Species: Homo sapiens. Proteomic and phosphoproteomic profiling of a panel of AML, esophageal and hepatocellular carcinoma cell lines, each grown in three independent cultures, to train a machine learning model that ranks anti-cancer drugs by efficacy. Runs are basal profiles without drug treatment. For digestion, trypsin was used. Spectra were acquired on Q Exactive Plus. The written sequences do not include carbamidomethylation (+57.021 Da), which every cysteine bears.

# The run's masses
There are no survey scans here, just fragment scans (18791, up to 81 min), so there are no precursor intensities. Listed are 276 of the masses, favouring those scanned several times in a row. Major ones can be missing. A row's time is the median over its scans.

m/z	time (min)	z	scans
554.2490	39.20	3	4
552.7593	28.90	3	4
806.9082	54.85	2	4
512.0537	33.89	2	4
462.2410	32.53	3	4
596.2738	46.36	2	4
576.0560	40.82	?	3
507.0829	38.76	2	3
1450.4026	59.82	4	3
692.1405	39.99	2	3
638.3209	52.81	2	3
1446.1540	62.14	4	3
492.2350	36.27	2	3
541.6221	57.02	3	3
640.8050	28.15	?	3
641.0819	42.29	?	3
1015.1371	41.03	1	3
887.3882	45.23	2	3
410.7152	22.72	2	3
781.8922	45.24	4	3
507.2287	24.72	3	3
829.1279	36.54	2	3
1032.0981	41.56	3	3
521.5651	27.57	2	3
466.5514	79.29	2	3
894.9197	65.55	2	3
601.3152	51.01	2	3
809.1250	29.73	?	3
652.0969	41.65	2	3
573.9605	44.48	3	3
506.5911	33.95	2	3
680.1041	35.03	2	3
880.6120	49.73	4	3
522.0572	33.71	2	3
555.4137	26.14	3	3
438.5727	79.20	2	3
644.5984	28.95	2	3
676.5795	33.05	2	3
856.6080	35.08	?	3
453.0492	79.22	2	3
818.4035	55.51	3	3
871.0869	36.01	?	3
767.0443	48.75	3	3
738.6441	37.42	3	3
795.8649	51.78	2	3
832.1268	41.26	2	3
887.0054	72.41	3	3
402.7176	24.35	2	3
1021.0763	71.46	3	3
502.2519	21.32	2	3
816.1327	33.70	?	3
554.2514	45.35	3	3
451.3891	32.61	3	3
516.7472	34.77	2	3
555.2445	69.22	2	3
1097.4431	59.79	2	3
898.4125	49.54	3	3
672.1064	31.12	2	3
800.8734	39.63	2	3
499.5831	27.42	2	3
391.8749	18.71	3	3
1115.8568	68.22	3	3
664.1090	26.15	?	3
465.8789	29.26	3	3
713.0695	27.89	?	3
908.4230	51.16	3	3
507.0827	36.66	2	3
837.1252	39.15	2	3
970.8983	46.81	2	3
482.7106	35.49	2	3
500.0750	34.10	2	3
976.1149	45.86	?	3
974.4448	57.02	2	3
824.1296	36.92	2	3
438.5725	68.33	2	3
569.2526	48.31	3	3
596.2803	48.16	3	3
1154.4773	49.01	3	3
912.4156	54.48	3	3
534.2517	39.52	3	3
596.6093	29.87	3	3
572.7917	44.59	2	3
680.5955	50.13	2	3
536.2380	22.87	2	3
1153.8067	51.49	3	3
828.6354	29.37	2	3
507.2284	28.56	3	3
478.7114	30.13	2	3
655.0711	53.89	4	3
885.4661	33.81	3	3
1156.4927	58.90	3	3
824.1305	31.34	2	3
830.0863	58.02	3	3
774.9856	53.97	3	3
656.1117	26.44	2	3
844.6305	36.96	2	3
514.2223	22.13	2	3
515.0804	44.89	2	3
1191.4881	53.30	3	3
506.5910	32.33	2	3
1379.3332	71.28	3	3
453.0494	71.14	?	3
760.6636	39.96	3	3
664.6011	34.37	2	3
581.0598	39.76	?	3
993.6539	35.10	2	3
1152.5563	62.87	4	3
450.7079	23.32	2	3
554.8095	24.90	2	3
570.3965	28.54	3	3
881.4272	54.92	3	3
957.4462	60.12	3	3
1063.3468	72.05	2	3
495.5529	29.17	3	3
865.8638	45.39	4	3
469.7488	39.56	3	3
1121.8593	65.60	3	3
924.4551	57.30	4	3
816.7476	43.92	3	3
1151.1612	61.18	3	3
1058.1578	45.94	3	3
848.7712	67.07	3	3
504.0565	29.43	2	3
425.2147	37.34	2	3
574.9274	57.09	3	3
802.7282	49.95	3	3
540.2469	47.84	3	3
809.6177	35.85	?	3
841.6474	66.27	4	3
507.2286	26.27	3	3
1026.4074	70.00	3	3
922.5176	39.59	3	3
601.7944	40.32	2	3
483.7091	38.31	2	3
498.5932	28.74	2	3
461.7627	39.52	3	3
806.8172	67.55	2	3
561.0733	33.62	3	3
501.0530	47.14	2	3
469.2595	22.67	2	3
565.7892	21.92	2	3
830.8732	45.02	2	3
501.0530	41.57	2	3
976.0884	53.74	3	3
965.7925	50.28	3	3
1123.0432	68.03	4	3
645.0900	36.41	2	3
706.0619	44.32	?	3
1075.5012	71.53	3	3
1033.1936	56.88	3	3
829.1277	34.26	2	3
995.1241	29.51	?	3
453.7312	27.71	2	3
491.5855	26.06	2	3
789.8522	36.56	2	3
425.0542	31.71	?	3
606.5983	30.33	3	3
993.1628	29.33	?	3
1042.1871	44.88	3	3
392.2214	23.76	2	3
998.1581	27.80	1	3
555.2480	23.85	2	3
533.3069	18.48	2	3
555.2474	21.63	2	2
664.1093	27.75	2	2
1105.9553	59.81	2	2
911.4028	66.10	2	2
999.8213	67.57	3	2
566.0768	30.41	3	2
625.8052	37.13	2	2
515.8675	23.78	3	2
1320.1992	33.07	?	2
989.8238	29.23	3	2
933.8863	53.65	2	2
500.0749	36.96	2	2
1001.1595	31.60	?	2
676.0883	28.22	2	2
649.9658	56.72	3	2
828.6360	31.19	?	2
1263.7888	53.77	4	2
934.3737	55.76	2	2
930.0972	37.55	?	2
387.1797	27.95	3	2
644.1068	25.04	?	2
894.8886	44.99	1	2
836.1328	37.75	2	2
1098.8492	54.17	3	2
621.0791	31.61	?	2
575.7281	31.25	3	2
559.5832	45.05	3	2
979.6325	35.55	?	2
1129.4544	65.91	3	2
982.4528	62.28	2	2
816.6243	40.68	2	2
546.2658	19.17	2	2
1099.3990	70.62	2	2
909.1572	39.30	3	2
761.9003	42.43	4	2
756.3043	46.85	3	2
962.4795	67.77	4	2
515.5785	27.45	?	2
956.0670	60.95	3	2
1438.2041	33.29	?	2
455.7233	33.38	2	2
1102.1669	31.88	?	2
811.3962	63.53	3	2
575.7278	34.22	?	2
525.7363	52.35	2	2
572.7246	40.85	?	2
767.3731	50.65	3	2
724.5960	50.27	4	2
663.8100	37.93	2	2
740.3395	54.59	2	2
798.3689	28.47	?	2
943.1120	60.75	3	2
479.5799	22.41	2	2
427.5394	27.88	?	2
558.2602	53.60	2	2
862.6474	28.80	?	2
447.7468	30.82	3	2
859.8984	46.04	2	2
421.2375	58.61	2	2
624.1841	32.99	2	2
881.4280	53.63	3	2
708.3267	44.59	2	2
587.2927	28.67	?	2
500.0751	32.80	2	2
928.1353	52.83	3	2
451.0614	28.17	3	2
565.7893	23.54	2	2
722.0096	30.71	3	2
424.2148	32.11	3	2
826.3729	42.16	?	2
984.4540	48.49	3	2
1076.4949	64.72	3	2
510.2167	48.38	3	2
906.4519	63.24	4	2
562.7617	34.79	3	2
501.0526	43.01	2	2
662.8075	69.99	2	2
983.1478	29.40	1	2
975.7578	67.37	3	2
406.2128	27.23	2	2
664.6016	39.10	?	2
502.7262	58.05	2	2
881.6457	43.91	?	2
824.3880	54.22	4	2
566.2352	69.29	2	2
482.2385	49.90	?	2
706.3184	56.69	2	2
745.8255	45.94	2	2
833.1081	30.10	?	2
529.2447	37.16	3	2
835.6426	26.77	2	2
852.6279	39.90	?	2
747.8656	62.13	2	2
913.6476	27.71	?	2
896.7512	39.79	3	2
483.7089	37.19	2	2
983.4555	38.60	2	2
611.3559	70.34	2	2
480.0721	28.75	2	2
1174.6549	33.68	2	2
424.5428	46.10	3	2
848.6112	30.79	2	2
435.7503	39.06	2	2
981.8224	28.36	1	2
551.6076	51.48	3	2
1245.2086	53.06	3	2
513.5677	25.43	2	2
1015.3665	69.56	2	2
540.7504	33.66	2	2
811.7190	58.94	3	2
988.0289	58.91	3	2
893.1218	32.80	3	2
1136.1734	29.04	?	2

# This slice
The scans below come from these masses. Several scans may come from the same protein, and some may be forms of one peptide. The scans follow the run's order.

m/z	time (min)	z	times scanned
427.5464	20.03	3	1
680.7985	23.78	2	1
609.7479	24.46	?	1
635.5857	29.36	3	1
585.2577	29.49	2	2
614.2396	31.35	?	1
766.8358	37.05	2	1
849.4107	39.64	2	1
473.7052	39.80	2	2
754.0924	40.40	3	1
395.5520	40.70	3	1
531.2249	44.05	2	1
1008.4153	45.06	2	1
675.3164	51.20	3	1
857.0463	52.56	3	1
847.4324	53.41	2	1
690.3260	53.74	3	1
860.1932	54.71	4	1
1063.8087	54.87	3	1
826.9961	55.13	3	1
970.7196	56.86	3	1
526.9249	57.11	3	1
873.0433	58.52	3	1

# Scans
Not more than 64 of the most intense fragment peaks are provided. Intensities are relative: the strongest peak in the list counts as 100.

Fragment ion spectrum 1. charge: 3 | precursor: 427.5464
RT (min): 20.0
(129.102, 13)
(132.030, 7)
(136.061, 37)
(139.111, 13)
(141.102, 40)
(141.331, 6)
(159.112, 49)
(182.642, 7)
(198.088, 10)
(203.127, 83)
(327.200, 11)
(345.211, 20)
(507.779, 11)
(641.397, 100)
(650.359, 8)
Matched peaks: 345.211 -> y3 +PTK, 641.397 -> y6 +PAK, 507.779 -> y10++, 129.102 -> y1-H2O, 327.200 -> y3-H2O
Ranked matches:
1. S[Phospho]VASSQPAKPTK | 60%
2. SVAS[Phospho]SQPAKPTK | 20%
3. SVASS[Phospho]QPAKPTK | 10%
Same sequence; the site is what is uncertain.

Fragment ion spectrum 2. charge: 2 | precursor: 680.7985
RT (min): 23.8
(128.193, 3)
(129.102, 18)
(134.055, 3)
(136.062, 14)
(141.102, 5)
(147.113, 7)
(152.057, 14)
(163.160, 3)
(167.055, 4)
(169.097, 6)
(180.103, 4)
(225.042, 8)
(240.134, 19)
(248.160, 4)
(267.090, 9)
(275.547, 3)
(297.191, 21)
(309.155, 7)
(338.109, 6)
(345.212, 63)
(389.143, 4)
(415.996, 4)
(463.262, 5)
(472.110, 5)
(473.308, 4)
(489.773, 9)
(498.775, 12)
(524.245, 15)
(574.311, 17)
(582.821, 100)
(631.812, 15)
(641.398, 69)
Matched peaks: 147.113 -> y1 +K, 248.160 -> y2 +T, 345.212 -> y3 +P, 473.308 -> y4 +K, 641.398 -> y6 +PA, 338.109 -> b3 +S[Phospho]VA, 129.102 -> y1-H2O, 463.262 -> y9-H3PO4++, 498.775 -> y10-H3PO4++, 169.097 -> b2-H3PO4, 240.134 -> b3-H3PO4, 631.812 -> precursor-H3PO4++, 297.191 -> internal PAK
Ranked matches:
1. S[Phospho]VAS[Phospho]SQPAKPTK | 50%
2. S[Phospho]VASS[Phospho]QPAKPTK | 45%
Same sequence; the site is what is uncertain.

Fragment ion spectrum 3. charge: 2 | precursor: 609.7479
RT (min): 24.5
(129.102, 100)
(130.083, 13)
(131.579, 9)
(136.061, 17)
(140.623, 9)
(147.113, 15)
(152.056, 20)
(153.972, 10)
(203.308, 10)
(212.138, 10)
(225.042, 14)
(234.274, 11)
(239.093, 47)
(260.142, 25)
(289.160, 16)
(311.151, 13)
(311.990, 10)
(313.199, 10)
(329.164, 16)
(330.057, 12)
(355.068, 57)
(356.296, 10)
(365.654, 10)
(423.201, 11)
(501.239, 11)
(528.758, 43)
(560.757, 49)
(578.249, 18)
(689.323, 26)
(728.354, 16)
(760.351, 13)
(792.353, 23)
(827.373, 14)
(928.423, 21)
Matched peaks: 147.113 -> y1 +K, 792.353 -> y7, 260.142 -> b2 +KM, 129.102 -> y1-H2O, 728.354 -> y7-CH4SO, 329.164 -> b3-H3PO4, 827.373 -> b8-H3PO4, 560.757 -> precursor-H3PO4++
Ranked matches:
1. KMS[Phospho]PTGNEM[Oxidation]K | 90%

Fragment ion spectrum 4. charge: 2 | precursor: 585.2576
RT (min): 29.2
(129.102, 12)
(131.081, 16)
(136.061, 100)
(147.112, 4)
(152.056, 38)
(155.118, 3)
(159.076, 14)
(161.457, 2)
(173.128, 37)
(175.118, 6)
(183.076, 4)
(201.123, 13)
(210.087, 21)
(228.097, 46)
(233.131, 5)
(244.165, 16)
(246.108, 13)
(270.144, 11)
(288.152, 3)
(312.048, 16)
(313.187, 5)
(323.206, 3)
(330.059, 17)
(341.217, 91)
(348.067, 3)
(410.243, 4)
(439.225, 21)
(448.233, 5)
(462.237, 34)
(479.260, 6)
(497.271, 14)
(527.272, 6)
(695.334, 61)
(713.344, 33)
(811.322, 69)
Matched peaks: 147.112 -> y1 +K, 244.165 -> y2 +P, 341.217 -> y3 +P, 811.322 -> y7, 159.076 -> b2 +AS, 246.108 -> b3 +S, 129.102 -> y1-H2O, 323.206 -> y3-H2O, 410.243 -> y4-H3PO4, 497.271 -> y5-H3PO4, 713.344 -> y7-H3PO4, 228.097 -> b3-H2O, 131.081 -> a2, 173.128 -> internal SL-CO, 201.123 -> internal SL
Ranked matches:
1. ASSLSESS[Phospho]PPK | 80%
2. ASSLSES[Phospho]SPPK | 15%
Same sequence; the site is what is uncertain.

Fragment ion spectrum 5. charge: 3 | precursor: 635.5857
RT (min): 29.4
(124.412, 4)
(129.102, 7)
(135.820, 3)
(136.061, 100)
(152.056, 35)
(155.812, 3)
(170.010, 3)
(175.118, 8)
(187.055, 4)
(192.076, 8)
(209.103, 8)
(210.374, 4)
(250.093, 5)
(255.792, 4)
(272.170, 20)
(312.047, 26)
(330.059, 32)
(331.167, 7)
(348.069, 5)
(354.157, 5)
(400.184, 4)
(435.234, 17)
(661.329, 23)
Matched peaks: 175.118 -> y1 +R, 272.170 -> y2 +P, 435.234 -> y3 +Y, 661.329 -> y5 +PE, 331.167 -> y5++, 209.103 -> b2 +HA, 354.157 -> b3-H2O
Ranked matches:
1. HAYEGSSSGNSS[Phospho]PEYPR | 50%
2. HAYEGSSSGNS[Phospho]SPEYPR | 15%
3. HAYEGSS[Phospho]SGNSSPEYPR | 5%
4. HAYEGSSS[Phospho]GNSSPEYPR | 5%
Same sequence; the site is what is uncertain.

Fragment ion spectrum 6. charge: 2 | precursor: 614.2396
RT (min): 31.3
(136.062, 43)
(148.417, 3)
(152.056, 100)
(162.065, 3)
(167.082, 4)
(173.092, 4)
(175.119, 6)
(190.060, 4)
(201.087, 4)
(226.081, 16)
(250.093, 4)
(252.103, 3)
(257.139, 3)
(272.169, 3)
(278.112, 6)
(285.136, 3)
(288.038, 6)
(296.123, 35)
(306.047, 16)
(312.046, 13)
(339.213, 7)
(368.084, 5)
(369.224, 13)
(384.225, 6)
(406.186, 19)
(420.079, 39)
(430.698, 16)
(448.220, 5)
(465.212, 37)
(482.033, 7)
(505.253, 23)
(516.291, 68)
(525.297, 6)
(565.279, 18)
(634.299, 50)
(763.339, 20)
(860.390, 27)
Matched peaks: 175.119 -> y1 +R, 406.186 -> y3 +AC, 505.253 -> y4 +V, 634.299 -> y5 +E, 763.339 -> y6 +E, 860.390 -> y7 +P, 430.698 -> y7++, 201.087 -> b2 +AE, 368.084 -> b3 +S[Phospho], 465.212 -> y8-H3PO4++, 173.092 -> a2
Ranked matches:
1. AES[Phospho]PEEVACR | 99%

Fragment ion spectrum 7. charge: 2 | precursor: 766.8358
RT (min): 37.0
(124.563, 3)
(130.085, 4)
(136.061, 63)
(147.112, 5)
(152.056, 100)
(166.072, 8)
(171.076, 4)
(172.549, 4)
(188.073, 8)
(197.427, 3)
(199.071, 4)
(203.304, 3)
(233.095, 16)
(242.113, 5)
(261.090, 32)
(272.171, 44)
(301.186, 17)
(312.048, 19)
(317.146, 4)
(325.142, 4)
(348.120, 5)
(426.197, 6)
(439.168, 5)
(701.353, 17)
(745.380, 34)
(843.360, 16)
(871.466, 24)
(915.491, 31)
Matched peaks: 272.171 -> y2 +PR, 439.168 -> y3 +S[Phospho], 843.360 -> y7, 261.090 -> b2 +ME, 348.120 -> b3 +S, 745.380 -> y7-H3PO4, 915.491 -> y9-H3PO4, 233.095 -> a2, 317.146 -> internal STAG
Ranked matches:
1. MESTAGITTTTS[Phospho]PR | 90%

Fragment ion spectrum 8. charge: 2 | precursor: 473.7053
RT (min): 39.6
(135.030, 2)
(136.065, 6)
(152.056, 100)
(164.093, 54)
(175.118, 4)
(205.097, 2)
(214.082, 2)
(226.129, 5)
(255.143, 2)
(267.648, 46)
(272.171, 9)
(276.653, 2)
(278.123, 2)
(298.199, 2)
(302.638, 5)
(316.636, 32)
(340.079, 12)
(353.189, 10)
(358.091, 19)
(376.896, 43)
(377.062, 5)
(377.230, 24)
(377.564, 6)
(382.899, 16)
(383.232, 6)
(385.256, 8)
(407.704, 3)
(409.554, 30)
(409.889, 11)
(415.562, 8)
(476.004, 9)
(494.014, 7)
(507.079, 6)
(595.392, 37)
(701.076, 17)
Matched peaks: 175.118 -> y1 +R, 272.171 -> y2 +P, 385.256 -> y3 +L, 255.143 -> y2-NH3, 214.082 -> b3-H3PO4
Ranked matches:
1. SGS[Phospho]YSLPR | 55%
2. S[Phospho]GSYSLPR | 20%
3. SGSYS[Phospho]LPR | 10%
Same sequence; the site is what is uncertain.

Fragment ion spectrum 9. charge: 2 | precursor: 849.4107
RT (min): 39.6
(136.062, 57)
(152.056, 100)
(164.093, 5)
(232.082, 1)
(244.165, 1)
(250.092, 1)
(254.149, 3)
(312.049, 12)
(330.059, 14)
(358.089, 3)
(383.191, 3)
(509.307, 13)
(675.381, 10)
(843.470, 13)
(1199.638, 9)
Matched peaks: 244.165 -> y2 +PK, 509.307 -> y5 +PPA, 675.381 -> y7-H3PO4, 843.470 -> y9-H3PO4, 1199.638 -> y13-H3PO4, 254.149 -> b3-H2O, 383.191 -> b4-H2O
Ranked matches:
1. IGTEPSTAPAPS[Phospho]PPAPK | 90%

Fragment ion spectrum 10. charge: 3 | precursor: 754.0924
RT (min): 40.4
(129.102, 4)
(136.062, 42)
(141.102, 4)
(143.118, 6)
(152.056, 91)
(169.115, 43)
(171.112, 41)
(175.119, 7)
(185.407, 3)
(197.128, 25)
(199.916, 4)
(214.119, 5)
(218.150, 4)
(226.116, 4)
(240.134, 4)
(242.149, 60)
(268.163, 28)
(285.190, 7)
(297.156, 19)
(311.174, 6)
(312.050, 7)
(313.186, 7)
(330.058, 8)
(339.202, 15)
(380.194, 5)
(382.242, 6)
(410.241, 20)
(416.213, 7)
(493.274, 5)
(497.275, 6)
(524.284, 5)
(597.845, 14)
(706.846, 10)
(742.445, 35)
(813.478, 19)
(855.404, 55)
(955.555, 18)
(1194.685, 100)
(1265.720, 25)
Matched peaks: 218.150 -> y2 +AK, 742.445 -> y7, 813.478 -> y8 +A, 955.555 -> y10 +AA, 1194.685 -> y13 +PAA, 597.845 -> y13++, 1265.720 -> y14 +A, 171.112 -> b2 +VA, 242.149 -> b3 +A, 313.186 -> b4 +A, 410.241 -> b5 +P, 129.102 -> y1-H2O, 143.118 -> a2, 285.190 -> a4, 382.242 -> a5, 197.128 -> internal PV, 214.119 -> internal AAA, 240.134 -> internal AAP, 268.163 -> internal APV, 339.202 -> internal AAPV
Ranked matches:
1. VAAAPVAAATTAAPAAAAAPAKVEAK | 90%

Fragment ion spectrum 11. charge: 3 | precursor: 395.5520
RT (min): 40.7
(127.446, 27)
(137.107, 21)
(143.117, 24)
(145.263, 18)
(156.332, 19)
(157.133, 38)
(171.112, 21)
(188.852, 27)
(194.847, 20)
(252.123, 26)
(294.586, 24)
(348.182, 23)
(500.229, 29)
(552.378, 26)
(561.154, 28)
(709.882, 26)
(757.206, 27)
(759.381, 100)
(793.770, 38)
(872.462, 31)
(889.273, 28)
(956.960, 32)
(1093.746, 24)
Matched peaks: none made
Ranked matches: unassigned

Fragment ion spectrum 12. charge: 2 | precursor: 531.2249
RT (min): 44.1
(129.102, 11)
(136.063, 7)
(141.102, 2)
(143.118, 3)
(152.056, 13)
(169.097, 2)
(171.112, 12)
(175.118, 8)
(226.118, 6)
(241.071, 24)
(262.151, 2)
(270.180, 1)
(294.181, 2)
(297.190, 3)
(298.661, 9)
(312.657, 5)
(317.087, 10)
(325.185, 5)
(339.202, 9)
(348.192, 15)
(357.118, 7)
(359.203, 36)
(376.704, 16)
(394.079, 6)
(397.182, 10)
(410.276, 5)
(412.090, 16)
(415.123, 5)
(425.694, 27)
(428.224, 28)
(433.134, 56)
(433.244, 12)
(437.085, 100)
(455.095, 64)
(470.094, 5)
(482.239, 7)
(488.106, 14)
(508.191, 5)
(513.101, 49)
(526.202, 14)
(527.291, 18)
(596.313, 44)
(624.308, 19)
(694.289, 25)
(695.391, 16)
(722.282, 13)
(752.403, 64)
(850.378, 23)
Matched peaks: 175.118 -> y1 +R, 262.151 -> y2 +S, 359.203 -> y3 +P, 526.202 -> y4 +S[Phospho], 171.112 -> b2 +LG, 270.180 -> b3 +V, 428.224 -> y4-H3PO4, 508.191 -> y4-H2O, 527.291 -> y5-H3PO4, 694.289 -> y6-H3PO4, 397.182 -> y7-H3PO4++, 850.378 -> y8-H3PO4, 425.694 -> y8-H3PO4++, 339.202 -> b4-H3PO4, 143.118 -> a2, 482.239 -> precursor-H3PO4++
Ranked matches:
1. LGVS[Phospho]VS[Phospho]PSR | 99%

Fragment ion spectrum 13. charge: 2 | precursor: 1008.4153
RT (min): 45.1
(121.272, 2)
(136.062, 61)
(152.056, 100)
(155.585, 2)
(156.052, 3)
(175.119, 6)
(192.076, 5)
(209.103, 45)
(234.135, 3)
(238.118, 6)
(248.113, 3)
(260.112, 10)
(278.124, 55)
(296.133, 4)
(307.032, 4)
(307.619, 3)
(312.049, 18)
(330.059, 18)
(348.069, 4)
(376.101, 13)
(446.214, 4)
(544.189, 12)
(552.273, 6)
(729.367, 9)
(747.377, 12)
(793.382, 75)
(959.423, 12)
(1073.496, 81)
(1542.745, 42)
Matched peaks: 175.119 -> y1 +R, 552.273 -> y4 +TFE, 793.382 -> y7 +PGS, 209.103 -> b2 +AH, 376.101 -> b3 +S[Phospho], 544.189 -> b5 +PA, 1073.496 -> y10-H3PO4, 1542.745 -> y15-H3PO4, 278.124 -> b3-H3PO4, 446.214 -> b5-H3PO4, 747.377 -> b8-H3PO4, 959.423 -> precursor-H3PO4++
Ranked matches:
1. AHS[Phospho]PASTLPNS[Phospho]PGSTFER | 90%

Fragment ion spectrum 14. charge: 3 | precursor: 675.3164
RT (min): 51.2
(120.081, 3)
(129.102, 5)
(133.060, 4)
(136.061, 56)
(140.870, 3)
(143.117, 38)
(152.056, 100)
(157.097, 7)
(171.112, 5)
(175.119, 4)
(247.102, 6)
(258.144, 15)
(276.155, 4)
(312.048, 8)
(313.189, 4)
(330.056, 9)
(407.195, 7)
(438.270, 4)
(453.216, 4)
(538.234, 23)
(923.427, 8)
Matched peaks: 276.155 -> y2 +EK, 407.195 -> y3 +M, 923.427 -> y8, 171.112 -> b2 +GI, 129.102 -> y1-H2O, 258.144 -> y2-H2O, 453.216 -> y8-H2O++, 143.117 -> a2, 313.189 -> internal LAQ
Ranked matches:
1. GIS[Phospho]LSHQNLAQSAVMMEK | 50%
2. GISLSHQNLAQS[Phospho]AVMMEK | 20%
3. GISLS[Phospho]HQNLAQSAVMMEK | 20%
Same sequence; the site is what is uncertain.

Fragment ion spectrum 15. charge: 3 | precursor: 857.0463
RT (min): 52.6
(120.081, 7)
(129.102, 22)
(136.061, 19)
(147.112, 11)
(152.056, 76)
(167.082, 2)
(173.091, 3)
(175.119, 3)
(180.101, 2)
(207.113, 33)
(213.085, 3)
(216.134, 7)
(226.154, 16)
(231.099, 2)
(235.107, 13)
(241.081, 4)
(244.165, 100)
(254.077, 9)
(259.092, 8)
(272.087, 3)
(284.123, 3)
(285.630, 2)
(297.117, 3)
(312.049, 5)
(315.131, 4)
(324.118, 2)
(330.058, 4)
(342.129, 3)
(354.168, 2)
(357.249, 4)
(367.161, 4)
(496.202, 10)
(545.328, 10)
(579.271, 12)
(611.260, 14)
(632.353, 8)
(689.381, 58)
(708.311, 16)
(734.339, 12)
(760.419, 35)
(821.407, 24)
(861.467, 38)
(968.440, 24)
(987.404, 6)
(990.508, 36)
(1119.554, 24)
Matched peaks: 147.112 -> y1 +K, 244.165 -> y2 +P, 357.249 -> y3 +I, 545.328 -> y5 +TS, 689.381 -> y7 +GS, 760.419 -> y8 +A, 861.467 -> y9 +T, 990.508 -> y10 +E, 1119.554 -> y11 +E, 235.107 -> b2 +SF, 579.271 -> b5 +SKE, 821.407 -> b7 +EL, 968.440 -> b8 +M[Oxidation], 129.102 -> y1-H2O, 226.154 -> y2-H2O, 207.113 -> a2, 173.091 -> internal TA, 213.085 -> internal ET-H2O, 216.134 -> internal SK, 231.099 -> internal ET, 241.081 -> internal EE-H2O, 259.092 -> internal EE, 120.081 -> imm. F
Ranked matches:
1. SFSKEELM[Oxidation]SS[Phospho]DLEETAGSTSIPK | 65%
2. SFSKEELM[Oxidation]S[Phospho]SDLEETAGSTSIPK | 35%
Same sequence; the site is what is uncertain.

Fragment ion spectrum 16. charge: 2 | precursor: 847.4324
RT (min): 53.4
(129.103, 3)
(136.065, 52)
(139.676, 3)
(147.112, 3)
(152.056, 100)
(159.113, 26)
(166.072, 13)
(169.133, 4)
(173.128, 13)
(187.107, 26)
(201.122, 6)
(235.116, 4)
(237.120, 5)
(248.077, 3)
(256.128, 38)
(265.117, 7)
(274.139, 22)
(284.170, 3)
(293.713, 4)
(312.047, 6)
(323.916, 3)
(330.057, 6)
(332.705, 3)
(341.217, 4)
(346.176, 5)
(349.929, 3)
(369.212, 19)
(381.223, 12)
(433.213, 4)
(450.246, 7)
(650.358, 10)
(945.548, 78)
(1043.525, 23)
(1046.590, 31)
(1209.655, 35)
Matched peaks: 147.112 -> y1 +K, 284.170 -> y2 +H, 381.223 -> y3 +P, 1043.525 -> y9, 187.107 -> b2 +SV, 274.139 -> b3 +S, 129.103 -> y1-H2O, 450.246 -> y4-H3PO4, 650.358 -> y6-H3PO4, 945.548 -> y9-H3PO4, 1046.590 -> y10-H3PO4, 1209.655 -> y11-H3PO4, 256.128 -> b3-H2O, 369.212 -> b4-H2O, 159.113 -> a2, 173.128 -> internal SI-CO, 201.122 -> internal SI, 235.116 -> internal PH, 237.120 -> internal YT-CO, 265.117 -> internal YT
Ranked matches:
1. SVSIYTPVVSLS[Phospho]PHK | 90%
2. SVSIYTPVVS[Phospho]LSPHK | 5%
Same sequence; the site is what is uncertain.

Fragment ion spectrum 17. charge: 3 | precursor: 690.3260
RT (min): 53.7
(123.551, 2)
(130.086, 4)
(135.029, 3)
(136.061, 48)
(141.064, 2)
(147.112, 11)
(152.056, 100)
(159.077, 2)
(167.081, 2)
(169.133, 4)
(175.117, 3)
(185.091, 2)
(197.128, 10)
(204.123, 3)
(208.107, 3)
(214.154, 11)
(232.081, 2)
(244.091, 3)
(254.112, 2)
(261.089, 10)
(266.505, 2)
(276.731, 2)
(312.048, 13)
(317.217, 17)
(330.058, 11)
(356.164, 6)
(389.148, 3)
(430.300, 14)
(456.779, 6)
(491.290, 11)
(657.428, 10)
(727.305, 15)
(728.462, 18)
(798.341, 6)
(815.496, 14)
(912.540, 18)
Matched peaks: 147.112 -> y1 +K, 317.217 -> y3 +GL, 430.300 -> y4 +I, 657.428 -> y6 +QV, 728.462 -> y7 +A, 815.496 -> y8 +S, 912.540 -> y9 +P, 456.779 -> y9++, 130.086 -> y1-NH3, 491.290 -> y10-H3PO4++, 356.164 -> b3-NH3, 727.305 -> b6-H2O, 798.341 -> b7-H2O, 214.154 -> a2, 141.064 -> internal AS-H2O, 159.077 -> internal AS, 167.081 -> internal PS-H2O, 185.091 -> internal PS, 244.091 -> internal QD, 261.089 -> internal ME, 389.148 -> internal MEQ
Ranked matches:
1. QLMEQDASSS[Phospho]PSAQVIGLK | 75%
2. QLMEQDASS[Phospho]SPSAQVIGLK | 10%
3. QLMEQDAS[Phospho]SSPSAQVIGLK | 5%
Same sequence; the site is what is uncertain.

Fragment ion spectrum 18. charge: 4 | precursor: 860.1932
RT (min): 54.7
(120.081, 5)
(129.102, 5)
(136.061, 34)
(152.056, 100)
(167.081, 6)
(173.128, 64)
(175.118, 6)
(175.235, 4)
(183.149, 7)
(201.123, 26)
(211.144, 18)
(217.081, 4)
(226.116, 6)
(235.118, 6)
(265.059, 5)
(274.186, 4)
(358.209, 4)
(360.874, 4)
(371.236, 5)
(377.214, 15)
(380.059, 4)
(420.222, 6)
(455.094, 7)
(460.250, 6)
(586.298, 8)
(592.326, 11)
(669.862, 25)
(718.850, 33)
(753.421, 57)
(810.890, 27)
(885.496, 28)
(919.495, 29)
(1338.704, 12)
Matched peaks: 175.118 -> y1 +R, 274.186 -> y2 +V, 371.236 -> y3 +P, 753.421 -> y7, 377.214 -> y7++, 718.850 -> y13++, 201.123 -> b2 +TV, 919.495 -> y9-H3PO4, 460.250 -> y9-H3PO4++, 1338.704 -> y13-H3PO4, 669.862 -> y13-H3PO4++, 173.128 -> a2, 183.149 -> internal PL-CO, 211.144 -> internal PL, 217.081 -> internal SE, 226.116 -> internal PQ, 235.118 -> internal PH, 265.059 -> internal PS[Phospho], 358.209 -> internal PLF, 420.222 -> internal PPPQ, 120.081 -> imm. F
Ranked matches:
1. TVPLFPHPPVPSLSTSESKPPPQPS[Phospho]PPTSPVR | 60%

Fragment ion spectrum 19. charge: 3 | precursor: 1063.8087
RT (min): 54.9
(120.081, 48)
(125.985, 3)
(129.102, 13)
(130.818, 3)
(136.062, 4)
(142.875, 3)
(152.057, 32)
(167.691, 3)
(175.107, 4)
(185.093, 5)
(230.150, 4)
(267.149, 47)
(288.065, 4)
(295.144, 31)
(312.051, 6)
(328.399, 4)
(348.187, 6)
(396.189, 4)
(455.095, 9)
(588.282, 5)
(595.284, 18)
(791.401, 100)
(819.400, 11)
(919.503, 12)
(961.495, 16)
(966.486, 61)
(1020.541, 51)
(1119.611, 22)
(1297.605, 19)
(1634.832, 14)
Matched peaks: 595.284 -> y6, 791.401 -> y8 +PV, 919.503 -> y9 +K, 1020.541 -> y10 +T, 1119.611 -> y11 +V, 1634.832 -> y16, 961.495 -> y19++ +SSL, 295.144 -> b2 +FF, 396.189 -> b3 +T, 129.102 -> y1-H2O, 267.149 -> a2, 230.150 -> internal TK, 120.081 -> imm. F
Ranked matches:
1. FFTTGSDS[Phospho]ESESSLSGEELVTKPVGGNYGK | 25%
2. FFTTGS[Phospho]DSESESSLSGEELVTKPVGGNYGK | 25%
3. FFTTGSDSES[Phospho]ESSLSGEELVTKPVGGNYGK | 20%
4. FFTT[Phospho]GSDSESESSLSGEELVTKPVGGNYGK | 10%
Same sequence; the site is what is uncertain.

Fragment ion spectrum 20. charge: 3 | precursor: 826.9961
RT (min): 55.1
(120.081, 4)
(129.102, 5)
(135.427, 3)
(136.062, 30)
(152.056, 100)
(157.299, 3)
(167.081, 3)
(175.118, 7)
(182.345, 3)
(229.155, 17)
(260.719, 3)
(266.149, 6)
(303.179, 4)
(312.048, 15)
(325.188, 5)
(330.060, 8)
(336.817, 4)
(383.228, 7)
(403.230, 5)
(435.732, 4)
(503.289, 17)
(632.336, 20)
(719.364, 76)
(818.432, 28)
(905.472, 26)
Matched peaks: 175.118 -> y1 +R, 303.179 -> y2 +Q, 503.289 -> y4 +SL, 632.336 -> y5 +E, 719.364 -> y6 +S, 818.432 -> y7 +V, 905.472 -> y8 +S, 167.081 -> b2-H3PO4, 266.149 -> b3-H3PO4, 120.081 -> imm. F
Ranked matches:
1. PS[Phospho]VFGNDSDDDDETSVSESLQR | 70%
2. PSVFGNDS[Phospho]DDDDETSVSESLQR | 15%
Same sequence; the site is what is uncertain.

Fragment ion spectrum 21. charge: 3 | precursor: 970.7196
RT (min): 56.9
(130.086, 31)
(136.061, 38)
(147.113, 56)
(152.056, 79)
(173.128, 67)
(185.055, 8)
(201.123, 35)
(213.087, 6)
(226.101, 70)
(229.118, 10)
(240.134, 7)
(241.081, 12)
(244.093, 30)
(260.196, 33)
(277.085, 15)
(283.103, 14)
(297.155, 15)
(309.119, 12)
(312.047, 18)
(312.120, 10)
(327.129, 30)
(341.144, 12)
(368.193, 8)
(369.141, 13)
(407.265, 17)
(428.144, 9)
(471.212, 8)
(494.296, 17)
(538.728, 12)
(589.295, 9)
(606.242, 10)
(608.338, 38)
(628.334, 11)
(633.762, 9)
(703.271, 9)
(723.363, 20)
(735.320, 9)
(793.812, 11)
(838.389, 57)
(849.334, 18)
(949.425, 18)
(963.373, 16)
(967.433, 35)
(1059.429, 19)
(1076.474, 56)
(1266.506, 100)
Matched peaks: 147.113 -> y1 +K, 260.196 -> y2 +L, 407.265 -> y3 +F, 494.296 -> y4 +S, 608.338 -> y5 +N, 723.363 -> y6 +D, 838.389 -> y7 +D, 967.433 -> y8 +E, 201.123 -> b2 +SL, 606.242 -> b5 +EM[Oxidation]E, 849.334 -> b7 +NE, 963.373 -> b8 +N, 130.086 -> y1-NH3, 949.425 -> y8-H2O, 1266.506 -> y11-H3PO4, 633.762 -> y11-H3PO4++, 1059.429 -> b9-NH3, 173.128 -> a2, 229.118 -> internal VE, 244.093 -> internal EN, 277.085 -> internal EM[Oxidation]
Ranked matches:
1. SLEM[Oxidation]ENENLVENGADS[Phospho]DEDDNSFLK | 99%

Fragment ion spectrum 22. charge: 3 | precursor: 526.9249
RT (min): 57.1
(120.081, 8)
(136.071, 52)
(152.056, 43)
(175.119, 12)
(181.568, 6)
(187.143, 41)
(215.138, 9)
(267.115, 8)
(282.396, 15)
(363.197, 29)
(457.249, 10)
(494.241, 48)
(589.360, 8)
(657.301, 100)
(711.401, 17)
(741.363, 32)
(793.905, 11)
Matched peaks: 175.119 -> y1 +R, 363.197 -> y3 +ST, 494.241 -> y4 +M, 657.301 -> y5 +Y, 711.401 -> b7-H3PO4
Ranked matches:
1. AKSLES[Phospho]LIYMSTR | 50%
2. AKS[Phospho]LESLIYMSTR | 40%
Same sequence; the site is what is uncertain.

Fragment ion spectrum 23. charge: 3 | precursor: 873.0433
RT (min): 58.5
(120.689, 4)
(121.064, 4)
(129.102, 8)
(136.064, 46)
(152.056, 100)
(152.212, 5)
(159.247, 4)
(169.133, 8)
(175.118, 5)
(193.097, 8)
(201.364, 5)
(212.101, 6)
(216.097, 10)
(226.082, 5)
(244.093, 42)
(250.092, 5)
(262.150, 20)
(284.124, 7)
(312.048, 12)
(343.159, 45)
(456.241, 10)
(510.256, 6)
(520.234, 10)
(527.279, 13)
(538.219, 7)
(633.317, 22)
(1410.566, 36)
Matched peaks: 175.118 -> y1 +R, 262.150 -> y2 +S, 520.234 -> y4 +EE, 633.317 -> y5 +L, 244.093 -> b2 +NE, 343.159 -> b3 +V, 456.241 -> b4 +I, 527.279 -> b5 +A, 1410.566 -> y12-H3PO4, 226.082 -> b2-H2O, 510.256 -> b5-NH3, 216.097 -> a2
Ranked matches:
1. NEVIAIESGPVGYDS[Phospho]EDELEESR | 85%

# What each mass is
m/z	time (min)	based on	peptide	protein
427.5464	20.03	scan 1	S[Phospho]VASSQPAKPTK (site uncertain)	TJP1
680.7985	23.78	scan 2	S[Phospho]VAS[Phospho]SQPAKPTK (site uncertain)	TJP1
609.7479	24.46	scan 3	KMS[Phospho]PTGNEM[Oxidation]K	SCEL
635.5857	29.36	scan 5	HAYEGSSSGNSS[Phospho]PEYPR (only a guess)	COL17A1, if the peptide is right
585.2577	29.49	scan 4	ASSLSESS[Phospho]PPK (site uncertain)	LIMA1
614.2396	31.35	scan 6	AES[Phospho]PEEVACR	HUWE1
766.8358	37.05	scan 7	MESTAGITTTTS[Phospho]PR	RB1CC1
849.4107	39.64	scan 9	IGTEPSTAPAPS[Phospho]PPAPK	CRACDL
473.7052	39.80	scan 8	SGS[Phospho]YSLPR (site uncertain)	SARG
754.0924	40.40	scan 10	VAAAPVAAATTAAPAAAAAPAKVEAK	RPLP0
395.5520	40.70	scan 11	not assigned	-
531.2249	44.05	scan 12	LGVS[Phospho]VS[Phospho]PSR	ZC3H18
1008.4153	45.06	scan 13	AHS[Phospho]PASTLPNS[Phospho]PGSTFER	COL17A1
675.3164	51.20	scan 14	GIS[Phospho]LSHQNLAQSAVMMEK (site uncertain)	CRACDL
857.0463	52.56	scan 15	SFSKEELM[Oxidation]SS[Phospho]DLEETAGSTSIPK (site uncertain)	NOP56
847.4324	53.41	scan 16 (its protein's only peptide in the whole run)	SVSIYTPVVSLS[Phospho]PHK (site uncertain)	SPDL1 (rests on one peptide)
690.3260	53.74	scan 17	QLMEQDASSS[Phospho]PSAQVIGLK (site uncertain)	OSBPL3
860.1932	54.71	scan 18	TVPLFPHPPVPSLSTSESKPPPQPS[Phospho]PPTSPVR (uncertain)	PLEKHA7, if the peptide is right
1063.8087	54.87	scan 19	FFTTGSDS[Phospho]ESESSLSGEELVTKPVGGNYGK (site uncertain)	EIF3CL (or a close relative)
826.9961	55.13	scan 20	PS[Phospho]VFGNDSDDDDETSVSESLQR (site uncertain)	NSRP1
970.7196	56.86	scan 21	SLEM[Oxidation]ENENLVENGADS[Phospho]DEDDNSFLK	LIMA1
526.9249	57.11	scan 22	AKSLES[Phospho]LIYMSTR (site uncertain)	SCEL
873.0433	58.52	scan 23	NEVIAIESGPVGYDS[Phospho]EDELEESR	CRACDL

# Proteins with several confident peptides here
- Scans 3 and 22: 2 peptides of Sciellin (SCEL, O95171). These scans cover residues 8-17 and 287-299 of its 688 residues.
- Scans 4 and 21: 2 peptides of LIM domain and actin-binding protein 1 (LIMA1, Q9UHB6). These scans cover residues 367-377 and 671-695 of its 759 residues.
- Scans 9, 14 and 23: 3 peptides of CRACD-like protein (CRACDL, Q6NV74). These scans cover residues 61-83, 479-495 and 908-925 of its 962 residues.